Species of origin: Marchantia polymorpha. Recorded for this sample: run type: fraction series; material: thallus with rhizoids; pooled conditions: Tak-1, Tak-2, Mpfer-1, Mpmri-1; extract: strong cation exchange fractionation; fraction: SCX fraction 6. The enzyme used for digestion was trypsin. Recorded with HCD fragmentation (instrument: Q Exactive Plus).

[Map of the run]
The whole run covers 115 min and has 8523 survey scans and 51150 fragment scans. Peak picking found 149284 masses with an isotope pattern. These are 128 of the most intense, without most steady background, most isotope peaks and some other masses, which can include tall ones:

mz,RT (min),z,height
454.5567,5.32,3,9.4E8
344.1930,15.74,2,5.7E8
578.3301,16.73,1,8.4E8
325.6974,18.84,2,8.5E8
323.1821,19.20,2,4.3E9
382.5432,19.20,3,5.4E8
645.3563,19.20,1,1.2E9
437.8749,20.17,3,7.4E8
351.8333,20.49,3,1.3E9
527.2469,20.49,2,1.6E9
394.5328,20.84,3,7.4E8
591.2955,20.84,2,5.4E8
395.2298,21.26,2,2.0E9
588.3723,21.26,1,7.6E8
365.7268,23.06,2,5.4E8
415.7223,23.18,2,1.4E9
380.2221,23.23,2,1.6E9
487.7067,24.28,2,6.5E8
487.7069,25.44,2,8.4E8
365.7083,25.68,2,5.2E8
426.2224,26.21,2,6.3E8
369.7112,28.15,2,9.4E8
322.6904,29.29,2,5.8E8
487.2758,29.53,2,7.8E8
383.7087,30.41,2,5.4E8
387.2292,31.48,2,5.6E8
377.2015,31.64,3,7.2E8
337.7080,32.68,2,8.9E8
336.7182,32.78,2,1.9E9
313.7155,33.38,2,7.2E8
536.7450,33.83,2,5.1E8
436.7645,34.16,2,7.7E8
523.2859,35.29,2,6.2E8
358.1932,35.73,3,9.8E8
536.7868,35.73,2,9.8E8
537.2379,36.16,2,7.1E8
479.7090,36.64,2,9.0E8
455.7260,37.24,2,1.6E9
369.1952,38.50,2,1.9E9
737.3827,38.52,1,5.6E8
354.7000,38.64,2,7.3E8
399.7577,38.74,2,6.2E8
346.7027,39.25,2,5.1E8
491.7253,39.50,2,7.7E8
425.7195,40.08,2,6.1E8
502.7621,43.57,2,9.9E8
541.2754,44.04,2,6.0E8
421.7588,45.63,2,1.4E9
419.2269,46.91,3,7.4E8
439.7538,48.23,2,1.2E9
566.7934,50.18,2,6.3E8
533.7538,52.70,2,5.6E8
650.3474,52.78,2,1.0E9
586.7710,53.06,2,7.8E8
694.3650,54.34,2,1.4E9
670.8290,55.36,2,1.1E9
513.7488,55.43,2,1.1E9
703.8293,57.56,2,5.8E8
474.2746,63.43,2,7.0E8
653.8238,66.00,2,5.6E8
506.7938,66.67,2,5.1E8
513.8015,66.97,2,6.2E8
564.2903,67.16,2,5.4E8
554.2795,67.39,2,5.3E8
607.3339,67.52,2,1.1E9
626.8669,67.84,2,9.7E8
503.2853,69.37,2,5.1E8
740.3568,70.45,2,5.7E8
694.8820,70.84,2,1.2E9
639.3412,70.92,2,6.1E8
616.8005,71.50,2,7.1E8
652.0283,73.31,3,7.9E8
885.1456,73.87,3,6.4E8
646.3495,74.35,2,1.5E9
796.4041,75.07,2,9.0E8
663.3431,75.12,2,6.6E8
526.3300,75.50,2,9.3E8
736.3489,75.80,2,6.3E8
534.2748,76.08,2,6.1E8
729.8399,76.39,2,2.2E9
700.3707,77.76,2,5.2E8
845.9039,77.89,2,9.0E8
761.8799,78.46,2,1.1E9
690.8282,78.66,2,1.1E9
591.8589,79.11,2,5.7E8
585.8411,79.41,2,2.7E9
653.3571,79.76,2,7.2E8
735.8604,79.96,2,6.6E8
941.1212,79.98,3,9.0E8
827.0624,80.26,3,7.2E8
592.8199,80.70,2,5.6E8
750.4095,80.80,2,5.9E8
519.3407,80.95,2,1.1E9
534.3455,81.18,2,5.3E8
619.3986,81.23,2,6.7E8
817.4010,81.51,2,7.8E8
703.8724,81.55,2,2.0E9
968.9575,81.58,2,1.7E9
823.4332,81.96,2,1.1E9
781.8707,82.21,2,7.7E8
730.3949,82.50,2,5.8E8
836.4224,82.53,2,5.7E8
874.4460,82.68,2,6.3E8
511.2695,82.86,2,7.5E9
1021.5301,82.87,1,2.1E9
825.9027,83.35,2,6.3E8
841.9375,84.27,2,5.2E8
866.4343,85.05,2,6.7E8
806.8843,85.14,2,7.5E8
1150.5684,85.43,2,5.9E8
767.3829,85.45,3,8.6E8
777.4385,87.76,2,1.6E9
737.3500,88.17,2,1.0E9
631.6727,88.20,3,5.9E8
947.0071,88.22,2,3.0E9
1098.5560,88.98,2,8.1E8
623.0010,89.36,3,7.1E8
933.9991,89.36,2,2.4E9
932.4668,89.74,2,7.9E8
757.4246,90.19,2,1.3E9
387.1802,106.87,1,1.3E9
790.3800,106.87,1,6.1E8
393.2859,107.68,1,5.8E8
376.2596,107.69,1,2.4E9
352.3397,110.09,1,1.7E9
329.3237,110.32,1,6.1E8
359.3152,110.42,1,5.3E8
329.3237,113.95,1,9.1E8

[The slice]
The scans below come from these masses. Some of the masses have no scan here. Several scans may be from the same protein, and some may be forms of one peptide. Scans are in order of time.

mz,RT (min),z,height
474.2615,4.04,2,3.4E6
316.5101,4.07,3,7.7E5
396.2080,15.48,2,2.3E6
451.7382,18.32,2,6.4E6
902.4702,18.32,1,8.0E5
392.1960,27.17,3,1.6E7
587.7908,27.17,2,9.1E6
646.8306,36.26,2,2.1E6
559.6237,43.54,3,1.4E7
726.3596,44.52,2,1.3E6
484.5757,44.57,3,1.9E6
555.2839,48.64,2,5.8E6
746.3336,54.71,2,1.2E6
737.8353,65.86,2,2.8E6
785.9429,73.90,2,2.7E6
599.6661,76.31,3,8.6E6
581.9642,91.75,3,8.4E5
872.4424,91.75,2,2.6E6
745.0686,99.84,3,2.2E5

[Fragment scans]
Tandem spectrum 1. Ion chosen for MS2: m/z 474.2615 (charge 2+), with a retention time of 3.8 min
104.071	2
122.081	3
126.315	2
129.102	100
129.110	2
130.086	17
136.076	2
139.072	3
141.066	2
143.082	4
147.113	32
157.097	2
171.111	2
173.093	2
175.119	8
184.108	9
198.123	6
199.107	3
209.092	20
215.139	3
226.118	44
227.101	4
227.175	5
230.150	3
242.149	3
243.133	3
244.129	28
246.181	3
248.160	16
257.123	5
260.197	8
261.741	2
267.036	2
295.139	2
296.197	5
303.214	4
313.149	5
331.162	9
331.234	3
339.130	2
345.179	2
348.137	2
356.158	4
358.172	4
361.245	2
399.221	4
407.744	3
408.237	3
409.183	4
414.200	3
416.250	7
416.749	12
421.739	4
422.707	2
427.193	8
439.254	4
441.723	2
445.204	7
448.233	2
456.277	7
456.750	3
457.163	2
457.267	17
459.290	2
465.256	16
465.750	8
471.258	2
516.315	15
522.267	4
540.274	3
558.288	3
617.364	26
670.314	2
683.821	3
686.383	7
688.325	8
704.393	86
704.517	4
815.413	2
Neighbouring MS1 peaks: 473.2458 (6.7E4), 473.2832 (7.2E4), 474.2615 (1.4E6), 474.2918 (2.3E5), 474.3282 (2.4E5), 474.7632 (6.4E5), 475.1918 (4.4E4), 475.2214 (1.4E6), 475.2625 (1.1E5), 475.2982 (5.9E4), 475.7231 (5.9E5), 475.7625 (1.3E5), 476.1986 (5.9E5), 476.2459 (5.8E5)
Best candidate: DKSTGGAAIK
Assignment confidence: near certain
Also possible: none
From: Uncharacterized protein (AXG93_4019s1090, A0A176WK63)
Marked peaks: 147.113 (y1) | 260.197 (y2) | 331.234 (y3) | 459.290 (y5) | 230.150 (y5^2+) | 516.315 (y6) | 617.364 (y7) | 704.393 (y8) | 416.749 (y9^2+) | 244.129 (b2) | 331.162 (b3) | 688.325 (b8) | 129.102 (y1-H2O) | 130.086 (y1-NH3) | 686.383 (y8-H2O) | 407.744 (y9-H2O^2+) | 408.237 (y9-NH3^2+) | 226.118 (b2-H2O) | 227.101 (b2-NH3) | 313.149 (b3-H2O) | 414.200 (b4-H2O) | 670.314 (b8-H2O) | 465.256 (parent-H2O^2+) | 465.750 (parent-NH3^2+) | 143.082 (AA internal) | 257.123 (GGAA internal)

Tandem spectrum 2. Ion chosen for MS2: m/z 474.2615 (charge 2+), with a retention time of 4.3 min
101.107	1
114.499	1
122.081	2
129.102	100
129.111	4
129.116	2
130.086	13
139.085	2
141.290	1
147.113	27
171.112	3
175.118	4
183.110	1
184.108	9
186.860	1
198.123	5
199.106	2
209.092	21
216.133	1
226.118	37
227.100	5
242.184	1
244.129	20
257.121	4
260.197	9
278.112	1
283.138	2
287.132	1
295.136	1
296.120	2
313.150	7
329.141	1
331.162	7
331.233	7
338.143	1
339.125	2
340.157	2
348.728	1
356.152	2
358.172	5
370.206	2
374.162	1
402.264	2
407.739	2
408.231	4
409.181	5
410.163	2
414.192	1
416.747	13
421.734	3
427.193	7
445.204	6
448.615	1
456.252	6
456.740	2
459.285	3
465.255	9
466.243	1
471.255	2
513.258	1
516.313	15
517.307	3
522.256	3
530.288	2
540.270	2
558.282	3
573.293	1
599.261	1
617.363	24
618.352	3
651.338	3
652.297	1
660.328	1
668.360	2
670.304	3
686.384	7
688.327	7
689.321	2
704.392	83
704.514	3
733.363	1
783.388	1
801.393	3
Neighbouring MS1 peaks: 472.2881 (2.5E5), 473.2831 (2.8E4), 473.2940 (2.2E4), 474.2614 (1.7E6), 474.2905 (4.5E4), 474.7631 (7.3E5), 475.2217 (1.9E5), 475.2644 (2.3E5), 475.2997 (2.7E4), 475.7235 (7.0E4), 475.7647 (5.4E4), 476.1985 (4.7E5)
The same precursor as scan 1. Recurring here: that scan's b8, y1, y2, y3, y6, y7, y8 and y9^2+.
Best candidate: DKSTGGAAIK
Assignment confidence: near certain
Also possible: none
From: Uncharacterized protein (AXG93_4019s1090, A0A176WK63)
Marked peaks: 147.113 (y1) | 260.197 (y2) | 331.233 (y3) | 516.313 (y6) | 617.363 (y7) | 704.392 (y8) | 416.747 (y9^2+) | 244.129 (b2) | 331.162 (b3) | 688.327 (b8) | 129.102 (y1-H2O) | 130.086 (y1-NH3) | 242.184 (y2-H2O) | 686.384 (y8-H2O) | 407.739 (y9-H2O^2+) | 408.231 (y9-NH3^2+) | 226.118 (b2-H2O) | 227.100 (b2-NH3) | 313.150 (b3-H2O) | 414.192 (b4-H2O) | 783.388 (b9-H2O) | 216.133 (a2) | 660.328 (a8) | 465.255 (parent-H2O^2+) | 101.107 (Imm-K)

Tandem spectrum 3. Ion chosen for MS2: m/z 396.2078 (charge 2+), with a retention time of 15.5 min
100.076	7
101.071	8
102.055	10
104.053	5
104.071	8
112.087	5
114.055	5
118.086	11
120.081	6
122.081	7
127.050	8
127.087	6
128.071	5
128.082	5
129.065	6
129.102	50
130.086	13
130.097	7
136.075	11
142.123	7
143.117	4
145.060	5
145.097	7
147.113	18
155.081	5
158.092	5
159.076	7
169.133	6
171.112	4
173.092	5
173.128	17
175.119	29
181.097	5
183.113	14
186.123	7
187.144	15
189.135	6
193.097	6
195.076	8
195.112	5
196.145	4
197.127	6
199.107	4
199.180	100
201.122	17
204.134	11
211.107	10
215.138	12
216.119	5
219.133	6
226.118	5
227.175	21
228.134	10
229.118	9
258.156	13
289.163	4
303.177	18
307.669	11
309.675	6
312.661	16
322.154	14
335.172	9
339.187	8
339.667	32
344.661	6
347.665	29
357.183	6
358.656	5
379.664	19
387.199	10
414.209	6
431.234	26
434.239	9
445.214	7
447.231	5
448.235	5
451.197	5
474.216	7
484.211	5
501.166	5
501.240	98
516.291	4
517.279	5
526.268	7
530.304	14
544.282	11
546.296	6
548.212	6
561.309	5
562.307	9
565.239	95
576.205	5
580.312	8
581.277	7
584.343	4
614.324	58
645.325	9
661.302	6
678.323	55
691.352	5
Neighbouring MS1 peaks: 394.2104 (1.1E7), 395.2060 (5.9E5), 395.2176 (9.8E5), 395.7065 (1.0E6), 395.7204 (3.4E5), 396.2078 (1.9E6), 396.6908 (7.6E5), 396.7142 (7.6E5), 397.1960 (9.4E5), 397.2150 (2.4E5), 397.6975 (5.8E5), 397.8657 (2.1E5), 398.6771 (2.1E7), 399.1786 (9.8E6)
Best candidate: unknown

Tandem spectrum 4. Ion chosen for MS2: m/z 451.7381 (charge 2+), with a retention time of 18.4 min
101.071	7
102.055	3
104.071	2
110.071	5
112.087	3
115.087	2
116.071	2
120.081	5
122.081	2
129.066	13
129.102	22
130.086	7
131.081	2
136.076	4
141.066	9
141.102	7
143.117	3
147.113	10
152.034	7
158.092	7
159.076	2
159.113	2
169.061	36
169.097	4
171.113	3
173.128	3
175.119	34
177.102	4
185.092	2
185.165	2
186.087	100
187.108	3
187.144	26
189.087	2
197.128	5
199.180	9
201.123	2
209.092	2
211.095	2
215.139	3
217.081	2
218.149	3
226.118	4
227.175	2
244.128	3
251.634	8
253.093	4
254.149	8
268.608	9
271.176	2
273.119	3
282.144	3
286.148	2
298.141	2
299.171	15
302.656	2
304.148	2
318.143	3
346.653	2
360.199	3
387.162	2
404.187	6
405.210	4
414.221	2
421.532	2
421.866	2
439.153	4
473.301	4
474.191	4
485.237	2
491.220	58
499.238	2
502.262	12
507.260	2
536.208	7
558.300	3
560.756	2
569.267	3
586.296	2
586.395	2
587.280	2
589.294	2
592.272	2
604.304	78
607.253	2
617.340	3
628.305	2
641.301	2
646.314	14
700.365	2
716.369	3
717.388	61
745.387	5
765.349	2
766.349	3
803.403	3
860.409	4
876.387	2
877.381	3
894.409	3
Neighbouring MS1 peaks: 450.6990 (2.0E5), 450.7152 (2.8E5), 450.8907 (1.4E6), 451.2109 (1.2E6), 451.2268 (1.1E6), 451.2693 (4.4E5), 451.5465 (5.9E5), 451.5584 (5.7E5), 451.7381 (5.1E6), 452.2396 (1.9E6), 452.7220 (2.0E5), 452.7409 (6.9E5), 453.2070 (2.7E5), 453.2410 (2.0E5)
Best candidate: GQIISNDR
Assignment confidence: near certain
Also possible: none
From: Uncharacterized protein (AXG93_1333s1080, A0A176WRK7)
Marked peaks: 175.119 (y1) | 404.187 (y3) | 491.220 (y4) | 604.304 (y5) | 302.656 (y5^2+) | 717.388 (y6) | 186.087 (b2) | 299.171 (b3) | 273.119 (y2-NH3) | 387.162 (y3-NH3) | 474.191 (y4-NH3) | 586.296 (y5-H2O) | 587.280 (y5-NH3) | 700.365 (y6-NH3) | 414.221 (y7-H2O^2+) | 169.061 (b2-NH3) | 282.144 (b3-NH3) | 158.092 (a2) | 271.176 (a3) | 173.128 (IS-CO internal) | 199.180 (II-CO internal) | 201.123 (IS internal) | 227.175 (II internal) | 101.071 (Imm-Q) | 112.087 (Imm-R-NH3)
Probably mixed in: APADHDVGSPTER (3+), giving 169.097 (b2) | 405.210 (y3) | 502.262 (y4) | 589.294 (y5) | 646.314 (y6) | 745.387 (y7) | 860.409 (y8)

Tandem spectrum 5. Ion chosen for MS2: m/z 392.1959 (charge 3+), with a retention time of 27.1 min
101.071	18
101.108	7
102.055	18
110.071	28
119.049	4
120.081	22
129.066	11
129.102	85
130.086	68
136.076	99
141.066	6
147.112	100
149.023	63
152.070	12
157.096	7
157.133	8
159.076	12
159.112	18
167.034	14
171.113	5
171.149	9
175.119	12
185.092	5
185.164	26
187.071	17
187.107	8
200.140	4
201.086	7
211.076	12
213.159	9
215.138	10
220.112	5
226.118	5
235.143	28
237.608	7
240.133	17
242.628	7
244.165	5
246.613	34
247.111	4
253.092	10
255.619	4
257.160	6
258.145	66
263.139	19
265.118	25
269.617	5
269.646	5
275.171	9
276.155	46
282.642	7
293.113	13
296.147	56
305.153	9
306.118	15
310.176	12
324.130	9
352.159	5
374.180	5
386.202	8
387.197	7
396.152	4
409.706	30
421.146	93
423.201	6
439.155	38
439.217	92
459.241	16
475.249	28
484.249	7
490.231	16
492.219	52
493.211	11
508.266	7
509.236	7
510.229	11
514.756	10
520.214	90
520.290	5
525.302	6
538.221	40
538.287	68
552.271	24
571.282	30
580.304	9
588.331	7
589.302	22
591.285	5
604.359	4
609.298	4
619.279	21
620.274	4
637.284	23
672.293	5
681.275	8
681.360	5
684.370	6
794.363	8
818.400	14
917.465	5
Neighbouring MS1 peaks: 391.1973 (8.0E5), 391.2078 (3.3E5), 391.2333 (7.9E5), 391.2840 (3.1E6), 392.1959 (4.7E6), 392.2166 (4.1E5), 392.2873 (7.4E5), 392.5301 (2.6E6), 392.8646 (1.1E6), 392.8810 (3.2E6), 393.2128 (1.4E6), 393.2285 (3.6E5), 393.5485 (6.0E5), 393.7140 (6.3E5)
Best candidate: EGHDVVVYEK
Assignment confidence: near certain
Also possible: none
From: Flavin-containing monooxygenase (Mp_1g26010, A0AAF6AUD6)
Marked peaks: 147.112 (y1) | 276.155 (y2) | 439.217 (y3) | 220.112 (y3^2+) | 538.287 (y4) | 269.646 (y4^2+) | 187.071 (b2) | 324.130 (b3) | 439.155 (b4) | 538.221 (b5) | 269.617 (b5^2+) | 129.102 (y1-H2O) | 130.086 (y1-NH3) | 258.145 (y2-H2O) | 310.176 (y5-H2O^2+) | 514.756 (y9-NH3^2+) | 306.118 (b3-H2O) | 421.146 (b4-H2O) | 211.076 (b4-H2O^2+) | 520.214 (b5-H2O) | 619.279 (b6-H2O) | 102.055 (a1) | 159.076 (a2) | 510.229 (a5) | 235.143 (VY-CO internal) | 253.092 (HD internal) | 263.139 (VY internal) | 265.118 (YE-CO internal) | 293.113 (YE internal) | 352.159 (HDV internal) | 101.108 (Imm-K) | 110.071 (Imm-H) | 136.076 (Imm-Y)

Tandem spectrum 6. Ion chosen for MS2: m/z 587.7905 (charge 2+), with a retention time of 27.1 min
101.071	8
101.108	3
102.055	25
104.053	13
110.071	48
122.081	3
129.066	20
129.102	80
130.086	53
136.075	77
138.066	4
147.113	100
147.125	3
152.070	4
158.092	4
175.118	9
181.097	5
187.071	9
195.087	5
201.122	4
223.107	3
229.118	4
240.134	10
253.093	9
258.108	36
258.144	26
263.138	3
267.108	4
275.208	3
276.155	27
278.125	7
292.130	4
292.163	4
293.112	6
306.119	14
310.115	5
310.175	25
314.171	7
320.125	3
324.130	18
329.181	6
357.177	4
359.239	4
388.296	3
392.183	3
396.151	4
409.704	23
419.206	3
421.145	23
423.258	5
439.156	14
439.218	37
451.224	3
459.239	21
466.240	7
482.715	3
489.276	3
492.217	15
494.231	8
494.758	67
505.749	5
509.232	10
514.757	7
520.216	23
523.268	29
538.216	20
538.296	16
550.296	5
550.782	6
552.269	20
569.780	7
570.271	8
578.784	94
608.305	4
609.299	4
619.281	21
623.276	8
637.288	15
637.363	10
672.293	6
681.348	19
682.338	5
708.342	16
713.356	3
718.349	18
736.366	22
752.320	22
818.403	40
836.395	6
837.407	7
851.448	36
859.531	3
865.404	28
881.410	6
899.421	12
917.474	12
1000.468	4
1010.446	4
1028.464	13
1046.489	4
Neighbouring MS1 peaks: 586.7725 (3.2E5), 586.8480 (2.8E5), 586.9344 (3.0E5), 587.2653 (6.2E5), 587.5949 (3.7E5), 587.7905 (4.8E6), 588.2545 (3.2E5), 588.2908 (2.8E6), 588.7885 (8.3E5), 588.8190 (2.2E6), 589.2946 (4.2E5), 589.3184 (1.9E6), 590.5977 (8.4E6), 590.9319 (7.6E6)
Same neutral mass as scan 5, at another charge and at about the same time. Shared peaks include that scan's b2, b3, b4, y1, y2 and y3.
Best candidate: EGHDVVVYEK
Assignment confidence: near certain
Also possible: none
From: Flavin-containing monooxygenase (Mp_1g26010, A0AAF6AUD6)
Marked peaks: 147.113 (y1) | 276.155 (y2) | 439.218 (y3) | 851.448 (y7) | 494.758 (y8^2+) | 523.268 (y9^2+) | 187.071 (b2) | 324.130 (b3) | 439.156 (b4) | 637.288 (b6) | 736.366 (b7) | 899.421 (b8) | 1028.464 (b9) | 129.102 (y1-H2O) | 130.086 (y1-NH3) | 258.144 (y2-H2O) | 310.175 (y5-H2O^2+) | 514.757 (y9-NH3^2+) | 306.119 (b3-H2O) | 421.145 (b4-H2O) | 520.216 (b5-H2O) | 619.281 (b6-H2O) | 718.349 (b7-H2O) | 881.410 (b8-H2O) | 102.055 (a1) | 609.299 (a6) | 1000.468 (a9) | 578.784 (parent-H2O^2+) | 195.087 (GH internal) | 253.093 (HD internal) | 263.138 (VY internal) | 293.112 (YE internal) | 310.115 (GHD internal) | 314.171 (DVV internal) | 392.183 (VYE internal) | 101.108 (Imm-K) | 110.071 (Imm-H) | 136.075 (Imm-Y)

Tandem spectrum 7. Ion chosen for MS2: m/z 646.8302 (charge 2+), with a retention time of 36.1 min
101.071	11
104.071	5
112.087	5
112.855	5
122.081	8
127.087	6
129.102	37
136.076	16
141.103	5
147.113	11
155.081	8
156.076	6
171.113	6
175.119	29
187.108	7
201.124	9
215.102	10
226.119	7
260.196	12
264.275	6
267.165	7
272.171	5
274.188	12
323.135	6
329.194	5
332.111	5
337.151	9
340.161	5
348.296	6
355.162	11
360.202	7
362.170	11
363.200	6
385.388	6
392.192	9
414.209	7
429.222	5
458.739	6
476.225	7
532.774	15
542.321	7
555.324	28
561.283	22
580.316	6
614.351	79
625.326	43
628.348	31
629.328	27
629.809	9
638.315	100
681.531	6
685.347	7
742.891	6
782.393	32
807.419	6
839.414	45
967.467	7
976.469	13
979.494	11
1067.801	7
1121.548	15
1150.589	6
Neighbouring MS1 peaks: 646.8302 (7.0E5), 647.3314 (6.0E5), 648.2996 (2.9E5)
Best candidate: unknown

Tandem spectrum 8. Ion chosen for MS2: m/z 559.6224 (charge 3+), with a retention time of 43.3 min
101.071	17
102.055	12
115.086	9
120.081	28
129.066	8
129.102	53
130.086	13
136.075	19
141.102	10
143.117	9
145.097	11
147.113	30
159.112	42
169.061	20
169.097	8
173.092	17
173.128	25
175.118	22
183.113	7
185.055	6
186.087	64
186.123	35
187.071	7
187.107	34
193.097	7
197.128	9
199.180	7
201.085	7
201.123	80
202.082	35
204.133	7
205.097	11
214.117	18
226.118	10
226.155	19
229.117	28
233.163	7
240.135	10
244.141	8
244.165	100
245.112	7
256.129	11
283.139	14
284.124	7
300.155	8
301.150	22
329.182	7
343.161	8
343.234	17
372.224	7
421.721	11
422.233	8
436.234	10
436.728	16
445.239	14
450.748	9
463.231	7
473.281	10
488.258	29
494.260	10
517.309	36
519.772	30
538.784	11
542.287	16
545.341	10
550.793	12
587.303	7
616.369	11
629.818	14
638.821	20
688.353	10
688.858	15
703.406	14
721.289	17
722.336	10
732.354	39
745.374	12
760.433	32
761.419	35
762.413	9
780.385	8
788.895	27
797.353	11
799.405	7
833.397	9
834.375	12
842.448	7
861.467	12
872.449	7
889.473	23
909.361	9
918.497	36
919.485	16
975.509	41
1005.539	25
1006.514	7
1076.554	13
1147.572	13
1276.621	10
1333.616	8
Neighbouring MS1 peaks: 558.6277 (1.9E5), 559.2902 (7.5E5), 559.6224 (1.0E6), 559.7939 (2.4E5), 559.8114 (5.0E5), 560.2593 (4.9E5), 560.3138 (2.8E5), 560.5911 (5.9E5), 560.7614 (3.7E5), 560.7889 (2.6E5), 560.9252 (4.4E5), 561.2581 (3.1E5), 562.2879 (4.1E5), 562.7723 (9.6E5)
Best candidate: VSNVEATPYKEDVPK at M+1
Assignment confidence: near certain
Also possible: none
From: acylphosphatase (AXG93_424s1020, A0A176WBP9)
Marked peaks: 147.113 (y1) | 244.165 (y2) | 343.234 (y3) | 587.303 (y5) | 975.509 (y8) | 488.258 (y8^2+) | 1076.554 (y9) | 538.784 (y9^2+) | 1276.621 (y11) | 638.821 (y11^2+) | 688.353 (y12^2+) | 745.374 (y13^2+) | 788.895 (y14^2+) | 187.107 (b2) | 301.150 (b3) | 1333.616 (b12) | 129.102 (y1-H2O) | 130.086 (y1-NH3) | 226.155 (y2-H2O) | 629.818 (y11-H2O^2+) | 169.097 (b2-H2O) | 283.139 (b3-H2O) | 284.124 (b3-NH3) | 780.385 (b8-H2O) | 159.112 (a2) | 300.155 (VEA internal) | 343.161 (NVE internal) | 732.354 (PYKEDV internal) | 102.055 (Imm-E) | 136.075 (Imm-Y) | 688.858 (y12^2+ 13C)

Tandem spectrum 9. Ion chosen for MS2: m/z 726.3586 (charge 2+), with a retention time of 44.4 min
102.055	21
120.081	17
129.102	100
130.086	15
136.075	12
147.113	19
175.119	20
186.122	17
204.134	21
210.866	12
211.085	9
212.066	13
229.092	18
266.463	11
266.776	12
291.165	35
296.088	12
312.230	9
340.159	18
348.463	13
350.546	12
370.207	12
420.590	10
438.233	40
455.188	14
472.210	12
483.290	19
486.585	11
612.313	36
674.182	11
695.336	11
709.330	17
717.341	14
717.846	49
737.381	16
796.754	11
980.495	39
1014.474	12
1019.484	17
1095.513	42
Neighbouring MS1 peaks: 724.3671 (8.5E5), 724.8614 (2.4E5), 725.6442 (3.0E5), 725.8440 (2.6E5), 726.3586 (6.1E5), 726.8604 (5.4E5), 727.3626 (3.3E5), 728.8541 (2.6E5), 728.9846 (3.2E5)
Best candidate: NNKDGSVEAVFSGK
Assignment confidence: near certain
Also possible: none
From: acylphosphatase (AXG93_424s1020, A0A176WBP9)
Marked peaks: 147.113 (y1) | 204.134 (y2) | 291.165 (y3) | 438.233 (y4) | 737.381 (y7) | 980.495 (y10) | 1095.513 (y11) | 612.313 (y12^2+) | 229.092 (b2) | 472.210 (b4) | 1014.474 (b10) | 129.102 (y1-H2O) | 130.086 (y1-NH3) | 186.122 (y2-H2O) | 211.085 (b2-H2O) | 212.066 (b2-NH3) | 340.159 (b3-NH3) | 455.188 (b4-NH3) | 717.341 (parent-H2O^2+) | 717.846 (parent-NH3^2+) | 102.055 (Imm-E) | 120.081 (Imm-F)

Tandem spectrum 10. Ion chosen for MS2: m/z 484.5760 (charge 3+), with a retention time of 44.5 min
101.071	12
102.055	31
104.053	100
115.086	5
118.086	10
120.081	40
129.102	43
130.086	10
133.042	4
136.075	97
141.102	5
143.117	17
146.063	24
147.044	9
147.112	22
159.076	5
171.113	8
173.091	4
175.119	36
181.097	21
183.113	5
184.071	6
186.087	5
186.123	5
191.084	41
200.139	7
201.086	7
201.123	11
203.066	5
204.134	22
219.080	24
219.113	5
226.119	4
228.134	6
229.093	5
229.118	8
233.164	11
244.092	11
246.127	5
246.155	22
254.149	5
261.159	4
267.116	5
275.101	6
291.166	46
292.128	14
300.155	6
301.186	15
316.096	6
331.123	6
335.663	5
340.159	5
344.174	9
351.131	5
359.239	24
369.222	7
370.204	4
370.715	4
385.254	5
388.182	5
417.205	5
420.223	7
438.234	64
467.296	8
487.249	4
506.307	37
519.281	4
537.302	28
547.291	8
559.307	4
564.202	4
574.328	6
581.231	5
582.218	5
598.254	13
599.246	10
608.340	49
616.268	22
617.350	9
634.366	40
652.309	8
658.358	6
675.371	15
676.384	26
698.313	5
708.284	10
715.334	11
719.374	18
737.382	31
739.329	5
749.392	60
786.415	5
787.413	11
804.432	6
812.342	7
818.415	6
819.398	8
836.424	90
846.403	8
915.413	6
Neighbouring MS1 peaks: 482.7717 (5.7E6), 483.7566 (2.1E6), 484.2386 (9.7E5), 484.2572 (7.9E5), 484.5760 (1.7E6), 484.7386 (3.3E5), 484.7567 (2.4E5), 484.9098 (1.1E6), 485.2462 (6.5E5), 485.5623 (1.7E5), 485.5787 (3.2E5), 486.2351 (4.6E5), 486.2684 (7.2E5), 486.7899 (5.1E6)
The same neutral mass as scan 9, in a different charge state and at about the same time. Shared peaks include scan 9's b2, y1, y2, y3, y4 and y7.
Best candidate: NNKDGSVEAVFSGK
Assignment confidence: near certain
Also possible: none
From: acylphosphatase (AXG93_424s1020, A0A176WBP9)
Marked peaks: 147.112 (y1) | 204.134 (y2) | 291.166 (y3) | 438.234 (y4) | 537.302 (y5) | 608.340 (y6) | 737.382 (y7) | 229.093 (b2) | 616.268 (b6) | 715.334 (b7) | 915.413 (b9) | 129.102 (y1-H2O) | 130.086 (y1-NH3) | 186.123 (y2-H2O) | 420.223 (y4-H2O) | 719.374 (y7-H2O) | 340.159 (b3-NH3) | 598.254 (b6-H2O) | 599.246 (b6-NH3) | 698.313 (b7-NH3) | 292.128 (FSG internal) | 300.155 (VEA internal) | 388.182 (KDGS internal) | 102.055 (Imm-E) | 120.081 (Imm-F)

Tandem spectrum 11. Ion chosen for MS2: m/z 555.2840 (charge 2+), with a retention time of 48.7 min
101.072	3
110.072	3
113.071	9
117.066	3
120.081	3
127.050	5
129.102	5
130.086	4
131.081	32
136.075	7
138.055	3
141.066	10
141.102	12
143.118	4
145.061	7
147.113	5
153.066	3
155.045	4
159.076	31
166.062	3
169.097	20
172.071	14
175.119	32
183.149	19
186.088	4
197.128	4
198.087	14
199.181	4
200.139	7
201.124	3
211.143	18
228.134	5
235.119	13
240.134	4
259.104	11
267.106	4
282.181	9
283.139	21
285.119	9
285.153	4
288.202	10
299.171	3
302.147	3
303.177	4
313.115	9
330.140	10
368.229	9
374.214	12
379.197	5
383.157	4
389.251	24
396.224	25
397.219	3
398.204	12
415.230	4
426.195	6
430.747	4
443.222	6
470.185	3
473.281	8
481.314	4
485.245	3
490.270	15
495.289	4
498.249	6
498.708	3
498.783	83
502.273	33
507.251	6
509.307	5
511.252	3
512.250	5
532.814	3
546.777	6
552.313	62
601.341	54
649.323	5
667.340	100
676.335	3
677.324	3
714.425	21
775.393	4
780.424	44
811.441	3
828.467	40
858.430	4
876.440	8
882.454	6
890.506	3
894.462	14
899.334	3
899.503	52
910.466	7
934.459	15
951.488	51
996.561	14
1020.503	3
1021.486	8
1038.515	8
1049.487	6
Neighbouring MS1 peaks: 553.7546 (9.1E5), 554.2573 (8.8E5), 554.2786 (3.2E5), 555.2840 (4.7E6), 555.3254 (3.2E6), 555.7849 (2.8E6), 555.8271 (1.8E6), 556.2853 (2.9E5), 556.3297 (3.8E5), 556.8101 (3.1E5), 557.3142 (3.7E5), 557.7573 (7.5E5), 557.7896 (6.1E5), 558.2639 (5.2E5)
Best candidate: ASGNLDYTLR
Assignment confidence: near certain
Also possible: none
From: Uncharacterized protein (AXG93_1333s1080, A0A176WRK7)
Marked peaks: 175.119 (y1) | 288.202 (y2) | 389.251 (y3) | 552.313 (y4) | 667.340 (y5) | 780.424 (y6) | 894.462 (y7) | 951.488 (y8) | 1038.515 (y9) | 159.076 (b2) | 330.140 (b4) | 443.222 (b5) | 649.323 (y5-H2O) | 934.459 (y8-NH3) | 1020.503 (y9-H2O) | 1021.486 (y9-NH3) | 511.252 (y9-NH3^2+) | 141.066 (b2-H2O) | 198.087 (b3-H2O) | 313.115 (b4-NH3) | 426.195 (b5-NH3) | 131.081 (a2) | 302.147 (a4) | 415.230 (a5) | 117.066 (SG-CO internal) | 127.050 (SG-H2O internal) | 145.061 (SG internal) | 172.071 (GN internal) | 200.139 (NL-CO internal) | 228.134 (NL internal) | 259.104 (SGN internal) | 285.153 (GNL internal) | 136.075 (Imm-Y)
Probably mixed in: LPANLVQAQR (2+), giving 211.143 (b2) | 282.181 (b3) | 303.177 (y2) | 374.214 (y3) | 396.224 (b4) | 502.273 (y4) | 509.307 (b5) | 601.341 (y5) | 714.425 (y6) | 828.467 (y7) | 899.503 (y8) | 996.561 (y9)

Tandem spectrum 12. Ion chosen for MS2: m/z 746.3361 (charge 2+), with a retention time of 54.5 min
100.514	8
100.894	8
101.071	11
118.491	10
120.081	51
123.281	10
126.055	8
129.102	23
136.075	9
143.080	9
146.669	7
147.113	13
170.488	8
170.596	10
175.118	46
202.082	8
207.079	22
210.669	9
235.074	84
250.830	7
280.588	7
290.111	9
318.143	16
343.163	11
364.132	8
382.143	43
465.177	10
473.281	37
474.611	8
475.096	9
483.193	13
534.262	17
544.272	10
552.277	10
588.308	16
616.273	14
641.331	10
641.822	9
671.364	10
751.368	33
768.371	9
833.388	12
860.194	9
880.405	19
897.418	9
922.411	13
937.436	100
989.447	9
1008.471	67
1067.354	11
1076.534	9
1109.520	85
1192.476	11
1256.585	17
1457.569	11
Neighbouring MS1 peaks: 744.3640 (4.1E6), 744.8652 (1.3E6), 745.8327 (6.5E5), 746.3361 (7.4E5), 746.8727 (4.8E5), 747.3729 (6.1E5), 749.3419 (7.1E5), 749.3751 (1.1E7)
Best candidate: M(ox)SFTAGEYDAQVR at M+1
Assignment confidence: near certain
Also possible: none
From: Uncharacterized protein (AXG93_1333s1080, A0A176WRK7)
Marked peaks: 175.118 (y1) | 473.281 (y4) | 588.308 (y5) | 751.368 (y6) | 880.405 (y7) | 937.436 (y8) | 1008.471 (y9) | 1109.520 (y10) | 1256.585 (y11) | 235.074 (b2) | 382.143 (b3) | 483.193 (b4) | 318.143 (b3-CH4SO) | 364.132 (b3-H2O) | 465.177 (b4-H2O) | 207.079 (a2) | 101.071 (Imm-Q) | 120.081 (Imm-F) | 136.075 (Imm-Y)

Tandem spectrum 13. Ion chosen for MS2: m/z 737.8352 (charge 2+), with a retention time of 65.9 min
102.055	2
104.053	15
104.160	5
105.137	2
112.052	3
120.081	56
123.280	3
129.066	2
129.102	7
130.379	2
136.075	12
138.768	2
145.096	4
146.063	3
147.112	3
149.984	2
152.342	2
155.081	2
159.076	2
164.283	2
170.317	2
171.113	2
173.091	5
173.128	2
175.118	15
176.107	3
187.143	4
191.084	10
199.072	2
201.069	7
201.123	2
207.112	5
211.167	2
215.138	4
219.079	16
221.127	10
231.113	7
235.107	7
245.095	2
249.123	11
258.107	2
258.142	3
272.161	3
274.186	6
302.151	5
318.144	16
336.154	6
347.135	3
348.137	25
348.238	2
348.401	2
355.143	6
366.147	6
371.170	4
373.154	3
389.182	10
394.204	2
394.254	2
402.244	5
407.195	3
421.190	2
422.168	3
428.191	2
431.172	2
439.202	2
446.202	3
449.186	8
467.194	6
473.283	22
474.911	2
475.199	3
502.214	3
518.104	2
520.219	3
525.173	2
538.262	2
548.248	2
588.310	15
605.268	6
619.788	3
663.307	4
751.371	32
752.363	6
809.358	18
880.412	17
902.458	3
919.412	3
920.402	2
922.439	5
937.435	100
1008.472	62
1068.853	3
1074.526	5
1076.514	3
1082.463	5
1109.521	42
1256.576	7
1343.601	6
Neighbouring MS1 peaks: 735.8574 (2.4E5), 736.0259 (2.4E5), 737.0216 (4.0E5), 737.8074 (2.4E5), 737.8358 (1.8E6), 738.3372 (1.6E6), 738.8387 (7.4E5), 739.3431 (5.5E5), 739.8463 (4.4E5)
Best candidate: MSFTAGEYDAQVR
Assignment confidence: near certain
Also possible: none
From: Uncharacterized protein (AXG93_1333s1080, A0A176WRK7)
Marked peaks: 175.118 (y1) | 274.186 (y2) | 402.244 (y3) | 473.283 (y4) | 588.310 (y5) | 751.371 (y6) | 880.412 (y7) | 937.435 (y8) | 1008.472 (y9) | 1109.521 (y10) | 1256.576 (y11) | 219.079 (b2) | 366.147 (b3) | 467.194 (b4) | 920.402 (y8-NH3) | 619.788 (y11-H2O^2+) | 663.307 (y12-H2O^2+) | 201.069 (b2-H2O) | 348.137 (b3-H2O) | 449.186 (b4-H2O) | 520.219 (b5-H2O) | 191.084 (a2) | 439.202 (a4) | 129.066 (AG internal) | 145.096 (TA-CO internal) | 155.081 (TA-H2O internal) | 173.091 (TA internal) | 207.112 (SF-CO internal) | 221.127 (FT-CO internal) | 231.113 (FT-H2O internal) | 235.107 (SF internal) | 249.123 (FT internal) | 258.107 (AGE internal) | 318.144 (SFT-H2O internal) | 336.154 (SFT internal) | 102.055 (Imm-E) | 104.053 (Imm-M) | 120.081 (Imm-F) | 136.075 (Imm-Y)
Probably mixed in: GDGYC(cam)IGFGPC(cam)SGK (2+), giving 147.112 (y1) | 548.248 (y5) | 605.268 (y6) | 809.358 (y8) | 922.439 (y9)

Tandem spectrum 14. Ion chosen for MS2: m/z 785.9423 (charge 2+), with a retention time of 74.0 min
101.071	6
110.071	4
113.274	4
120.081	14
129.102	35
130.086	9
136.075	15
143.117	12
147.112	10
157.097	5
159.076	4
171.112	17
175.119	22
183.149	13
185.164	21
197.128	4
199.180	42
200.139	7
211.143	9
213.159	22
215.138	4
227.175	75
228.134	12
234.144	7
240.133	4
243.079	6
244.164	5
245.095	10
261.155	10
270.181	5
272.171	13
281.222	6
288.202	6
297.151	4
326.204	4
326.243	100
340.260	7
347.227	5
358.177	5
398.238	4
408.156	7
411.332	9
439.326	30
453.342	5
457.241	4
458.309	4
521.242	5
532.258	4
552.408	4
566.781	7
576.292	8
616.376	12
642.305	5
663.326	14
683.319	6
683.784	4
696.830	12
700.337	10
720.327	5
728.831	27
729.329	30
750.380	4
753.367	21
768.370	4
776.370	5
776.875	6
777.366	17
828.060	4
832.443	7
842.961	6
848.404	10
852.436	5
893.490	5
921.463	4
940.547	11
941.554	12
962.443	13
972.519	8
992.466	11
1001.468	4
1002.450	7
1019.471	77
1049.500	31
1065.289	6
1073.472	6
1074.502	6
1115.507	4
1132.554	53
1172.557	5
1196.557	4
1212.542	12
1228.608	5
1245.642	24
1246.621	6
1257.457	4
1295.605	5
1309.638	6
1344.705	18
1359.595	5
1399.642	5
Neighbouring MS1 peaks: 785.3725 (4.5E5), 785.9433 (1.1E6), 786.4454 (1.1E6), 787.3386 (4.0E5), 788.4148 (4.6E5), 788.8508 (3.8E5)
Best candidate: IIVIIGNANSGGDISK
Assignment confidence: near certain
Also possible: none
From: Flavin-containing monooxygenase (Mp_1g26010, A0AAF6AUD6)
Marked peaks: 147.112 (y1) | 234.144 (y2) | 347.227 (y3) | 576.292 (y6) | 663.326 (y7) | 777.366 (y8) | 848.404 (y9) | 962.443 (y10) | 1019.471 (y11) | 1132.554 (y12) | 566.781 (y12^2+) | 1245.642 (y13) | 1344.705 (y14) | 227.175 (b2) | 326.243 (b3) | 439.326 (b4) | 552.408 (b5) | 129.102 (y1-H2O) | 130.086 (y1-NH3) | 1001.468 (y11-H2O) | 1002.450 (y11-NH3) | 1228.608 (y13-NH3) | 199.180 (a2) | 411.332 (a4) | 143.117 (IG-CO internal) | 171.112 (IG internal) | 185.164 (IV-CO internal) | 213.159 (IV internal) | 398.238 (IIGN internal)

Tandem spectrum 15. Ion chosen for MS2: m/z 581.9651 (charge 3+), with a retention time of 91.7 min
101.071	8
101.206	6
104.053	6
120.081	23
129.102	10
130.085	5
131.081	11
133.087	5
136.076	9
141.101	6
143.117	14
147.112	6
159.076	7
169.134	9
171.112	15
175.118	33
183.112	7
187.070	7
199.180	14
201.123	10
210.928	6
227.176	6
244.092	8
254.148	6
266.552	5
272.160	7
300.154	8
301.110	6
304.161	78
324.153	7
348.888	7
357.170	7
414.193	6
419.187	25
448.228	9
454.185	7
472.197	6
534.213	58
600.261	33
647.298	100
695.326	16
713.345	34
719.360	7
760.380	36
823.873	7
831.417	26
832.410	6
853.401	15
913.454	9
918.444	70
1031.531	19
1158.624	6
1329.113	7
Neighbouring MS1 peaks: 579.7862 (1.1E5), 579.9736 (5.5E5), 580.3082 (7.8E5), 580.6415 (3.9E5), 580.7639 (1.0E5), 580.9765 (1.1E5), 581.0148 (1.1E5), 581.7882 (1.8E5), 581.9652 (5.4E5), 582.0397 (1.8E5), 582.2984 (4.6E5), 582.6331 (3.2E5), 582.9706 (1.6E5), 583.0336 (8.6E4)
Best candidate: LGEGDQLLSALIDDER
Assignment confidence: near certain
Also possible: none
From: Uncharacterized protein (AXG93_1333s1080, A0A176WRK7)
Marked peaks: 175.118 (y1) | 304.161 (y2) | 419.187 (y3) | 534.213 (y4) | 647.298 (y5) | 324.153 (y5^2+) | 760.380 (y6) | 831.417 (y7) | 918.444 (y8) | 1031.531 (y9) | 171.112 (b2) | 300.154 (b3) | 357.170 (b4) | 472.197 (b5) | 600.261 (b6) | 713.345 (b7) | 913.454 (b9) | 454.185 (b5-H2O) | 695.326 (b7-H2O) | 143.117 (a2) | 272.160 (a3) | 131.081 (SA-CO internal) | 159.076 (SA internal) | 183.112 (LS-H2O internal) | 187.070 (GE internal) | 199.180 (LL-CO internal) | 201.123 (LS internal) | 227.176 (LL internal) | 244.092 (DQ internal) | 301.110 (GDQ internal) | 414.193 (GDQL internal) | 101.071 (Imm-Q)

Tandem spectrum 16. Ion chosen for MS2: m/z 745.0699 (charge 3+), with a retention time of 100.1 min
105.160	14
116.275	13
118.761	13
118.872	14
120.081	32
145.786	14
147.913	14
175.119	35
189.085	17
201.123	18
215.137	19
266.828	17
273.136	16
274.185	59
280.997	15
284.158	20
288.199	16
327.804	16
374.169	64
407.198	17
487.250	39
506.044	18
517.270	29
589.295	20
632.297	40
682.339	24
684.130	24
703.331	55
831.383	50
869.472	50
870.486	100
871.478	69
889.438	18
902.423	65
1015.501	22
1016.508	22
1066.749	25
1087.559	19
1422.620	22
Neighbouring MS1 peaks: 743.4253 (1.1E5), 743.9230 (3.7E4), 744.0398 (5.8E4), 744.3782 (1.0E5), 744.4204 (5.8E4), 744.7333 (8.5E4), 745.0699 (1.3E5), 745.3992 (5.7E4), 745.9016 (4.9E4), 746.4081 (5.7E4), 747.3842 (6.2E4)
Best candidate: no confident match

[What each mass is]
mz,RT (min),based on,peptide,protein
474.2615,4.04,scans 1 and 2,DKSTGGAAIK,Uncharacterized protein (A0A176WK63)
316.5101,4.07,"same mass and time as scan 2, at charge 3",DKSTGGAAIK,Uncharacterized protein (A0A176WK63)
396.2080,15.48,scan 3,no label,-
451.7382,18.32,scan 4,GQIISNDR,Uncharacterized protein (A0A176WRK7)
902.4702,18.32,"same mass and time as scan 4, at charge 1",GQIISNDR,Uncharacterized protein (A0A176WRK7)
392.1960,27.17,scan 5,EGHDVVVYEK,Flavin-containing monooxygenase (A0AAF6AUD6)
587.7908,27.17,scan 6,EGHDVVVYEK,Flavin-containing monooxygenase (A0AAF6AUD6)
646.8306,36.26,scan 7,no label,-
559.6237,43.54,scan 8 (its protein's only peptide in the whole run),VSNVEATPYKEDVPK at M+1,acylphosphatase (A0A176WBP9) (rests on one peptide)
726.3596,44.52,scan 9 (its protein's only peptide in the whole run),NNKDGSVEAVFSGK,acylphosphatase (A0A176WBP9) (rests on one peptide)
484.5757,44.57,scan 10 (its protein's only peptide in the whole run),NNKDGSVEAVFSGK,acylphosphatase (A0A176WBP9) (rests on one peptide)
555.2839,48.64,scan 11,ASGNLDYTLR,Uncharacterized protein (A0A176WRK7)
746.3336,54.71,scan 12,M(ox)SFTAGEYDAQVR at M+1,Uncharacterized protein (A0A176WRK7)
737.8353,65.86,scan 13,MSFTAGEYDAQVR,Uncharacterized protein (A0A176WRK7)
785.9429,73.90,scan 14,IIVIIGNANSGGDISK,Flavin-containing monooxygenase (A0AAF6AUD6)
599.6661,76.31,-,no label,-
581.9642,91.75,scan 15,LGEGDQLLSALIDDER,Uncharacterized protein (A0A176WRK7)
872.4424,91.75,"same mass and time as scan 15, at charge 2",LGEGDQLLSALIDDER,Uncharacterized protein (A0A176WRK7)
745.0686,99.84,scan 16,no label,-

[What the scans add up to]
- Scans 4, 11, 12, 13 and 15: 4 peptides of Uncharacterized protein (AXG93_1333s1080, A0A176WRK7). These scans cover residues 38-47, 162-174, 352-367 and 420-427 of its 617 residues.
- Scans 5, 6 and 14: 2 peptides of Flavin-containing monooxygenase (Mp_1g26010, A0AAF6AUD6). These scans cover residues 115-124 and 303-318 of its 549 residues.
- Scans 8, 9 and 10: 2 peptides of acylphosphatase (AXG93_424s1020, A0A176WBP9). These scans cover residues 139-152 and 172-186 of its 195 residues.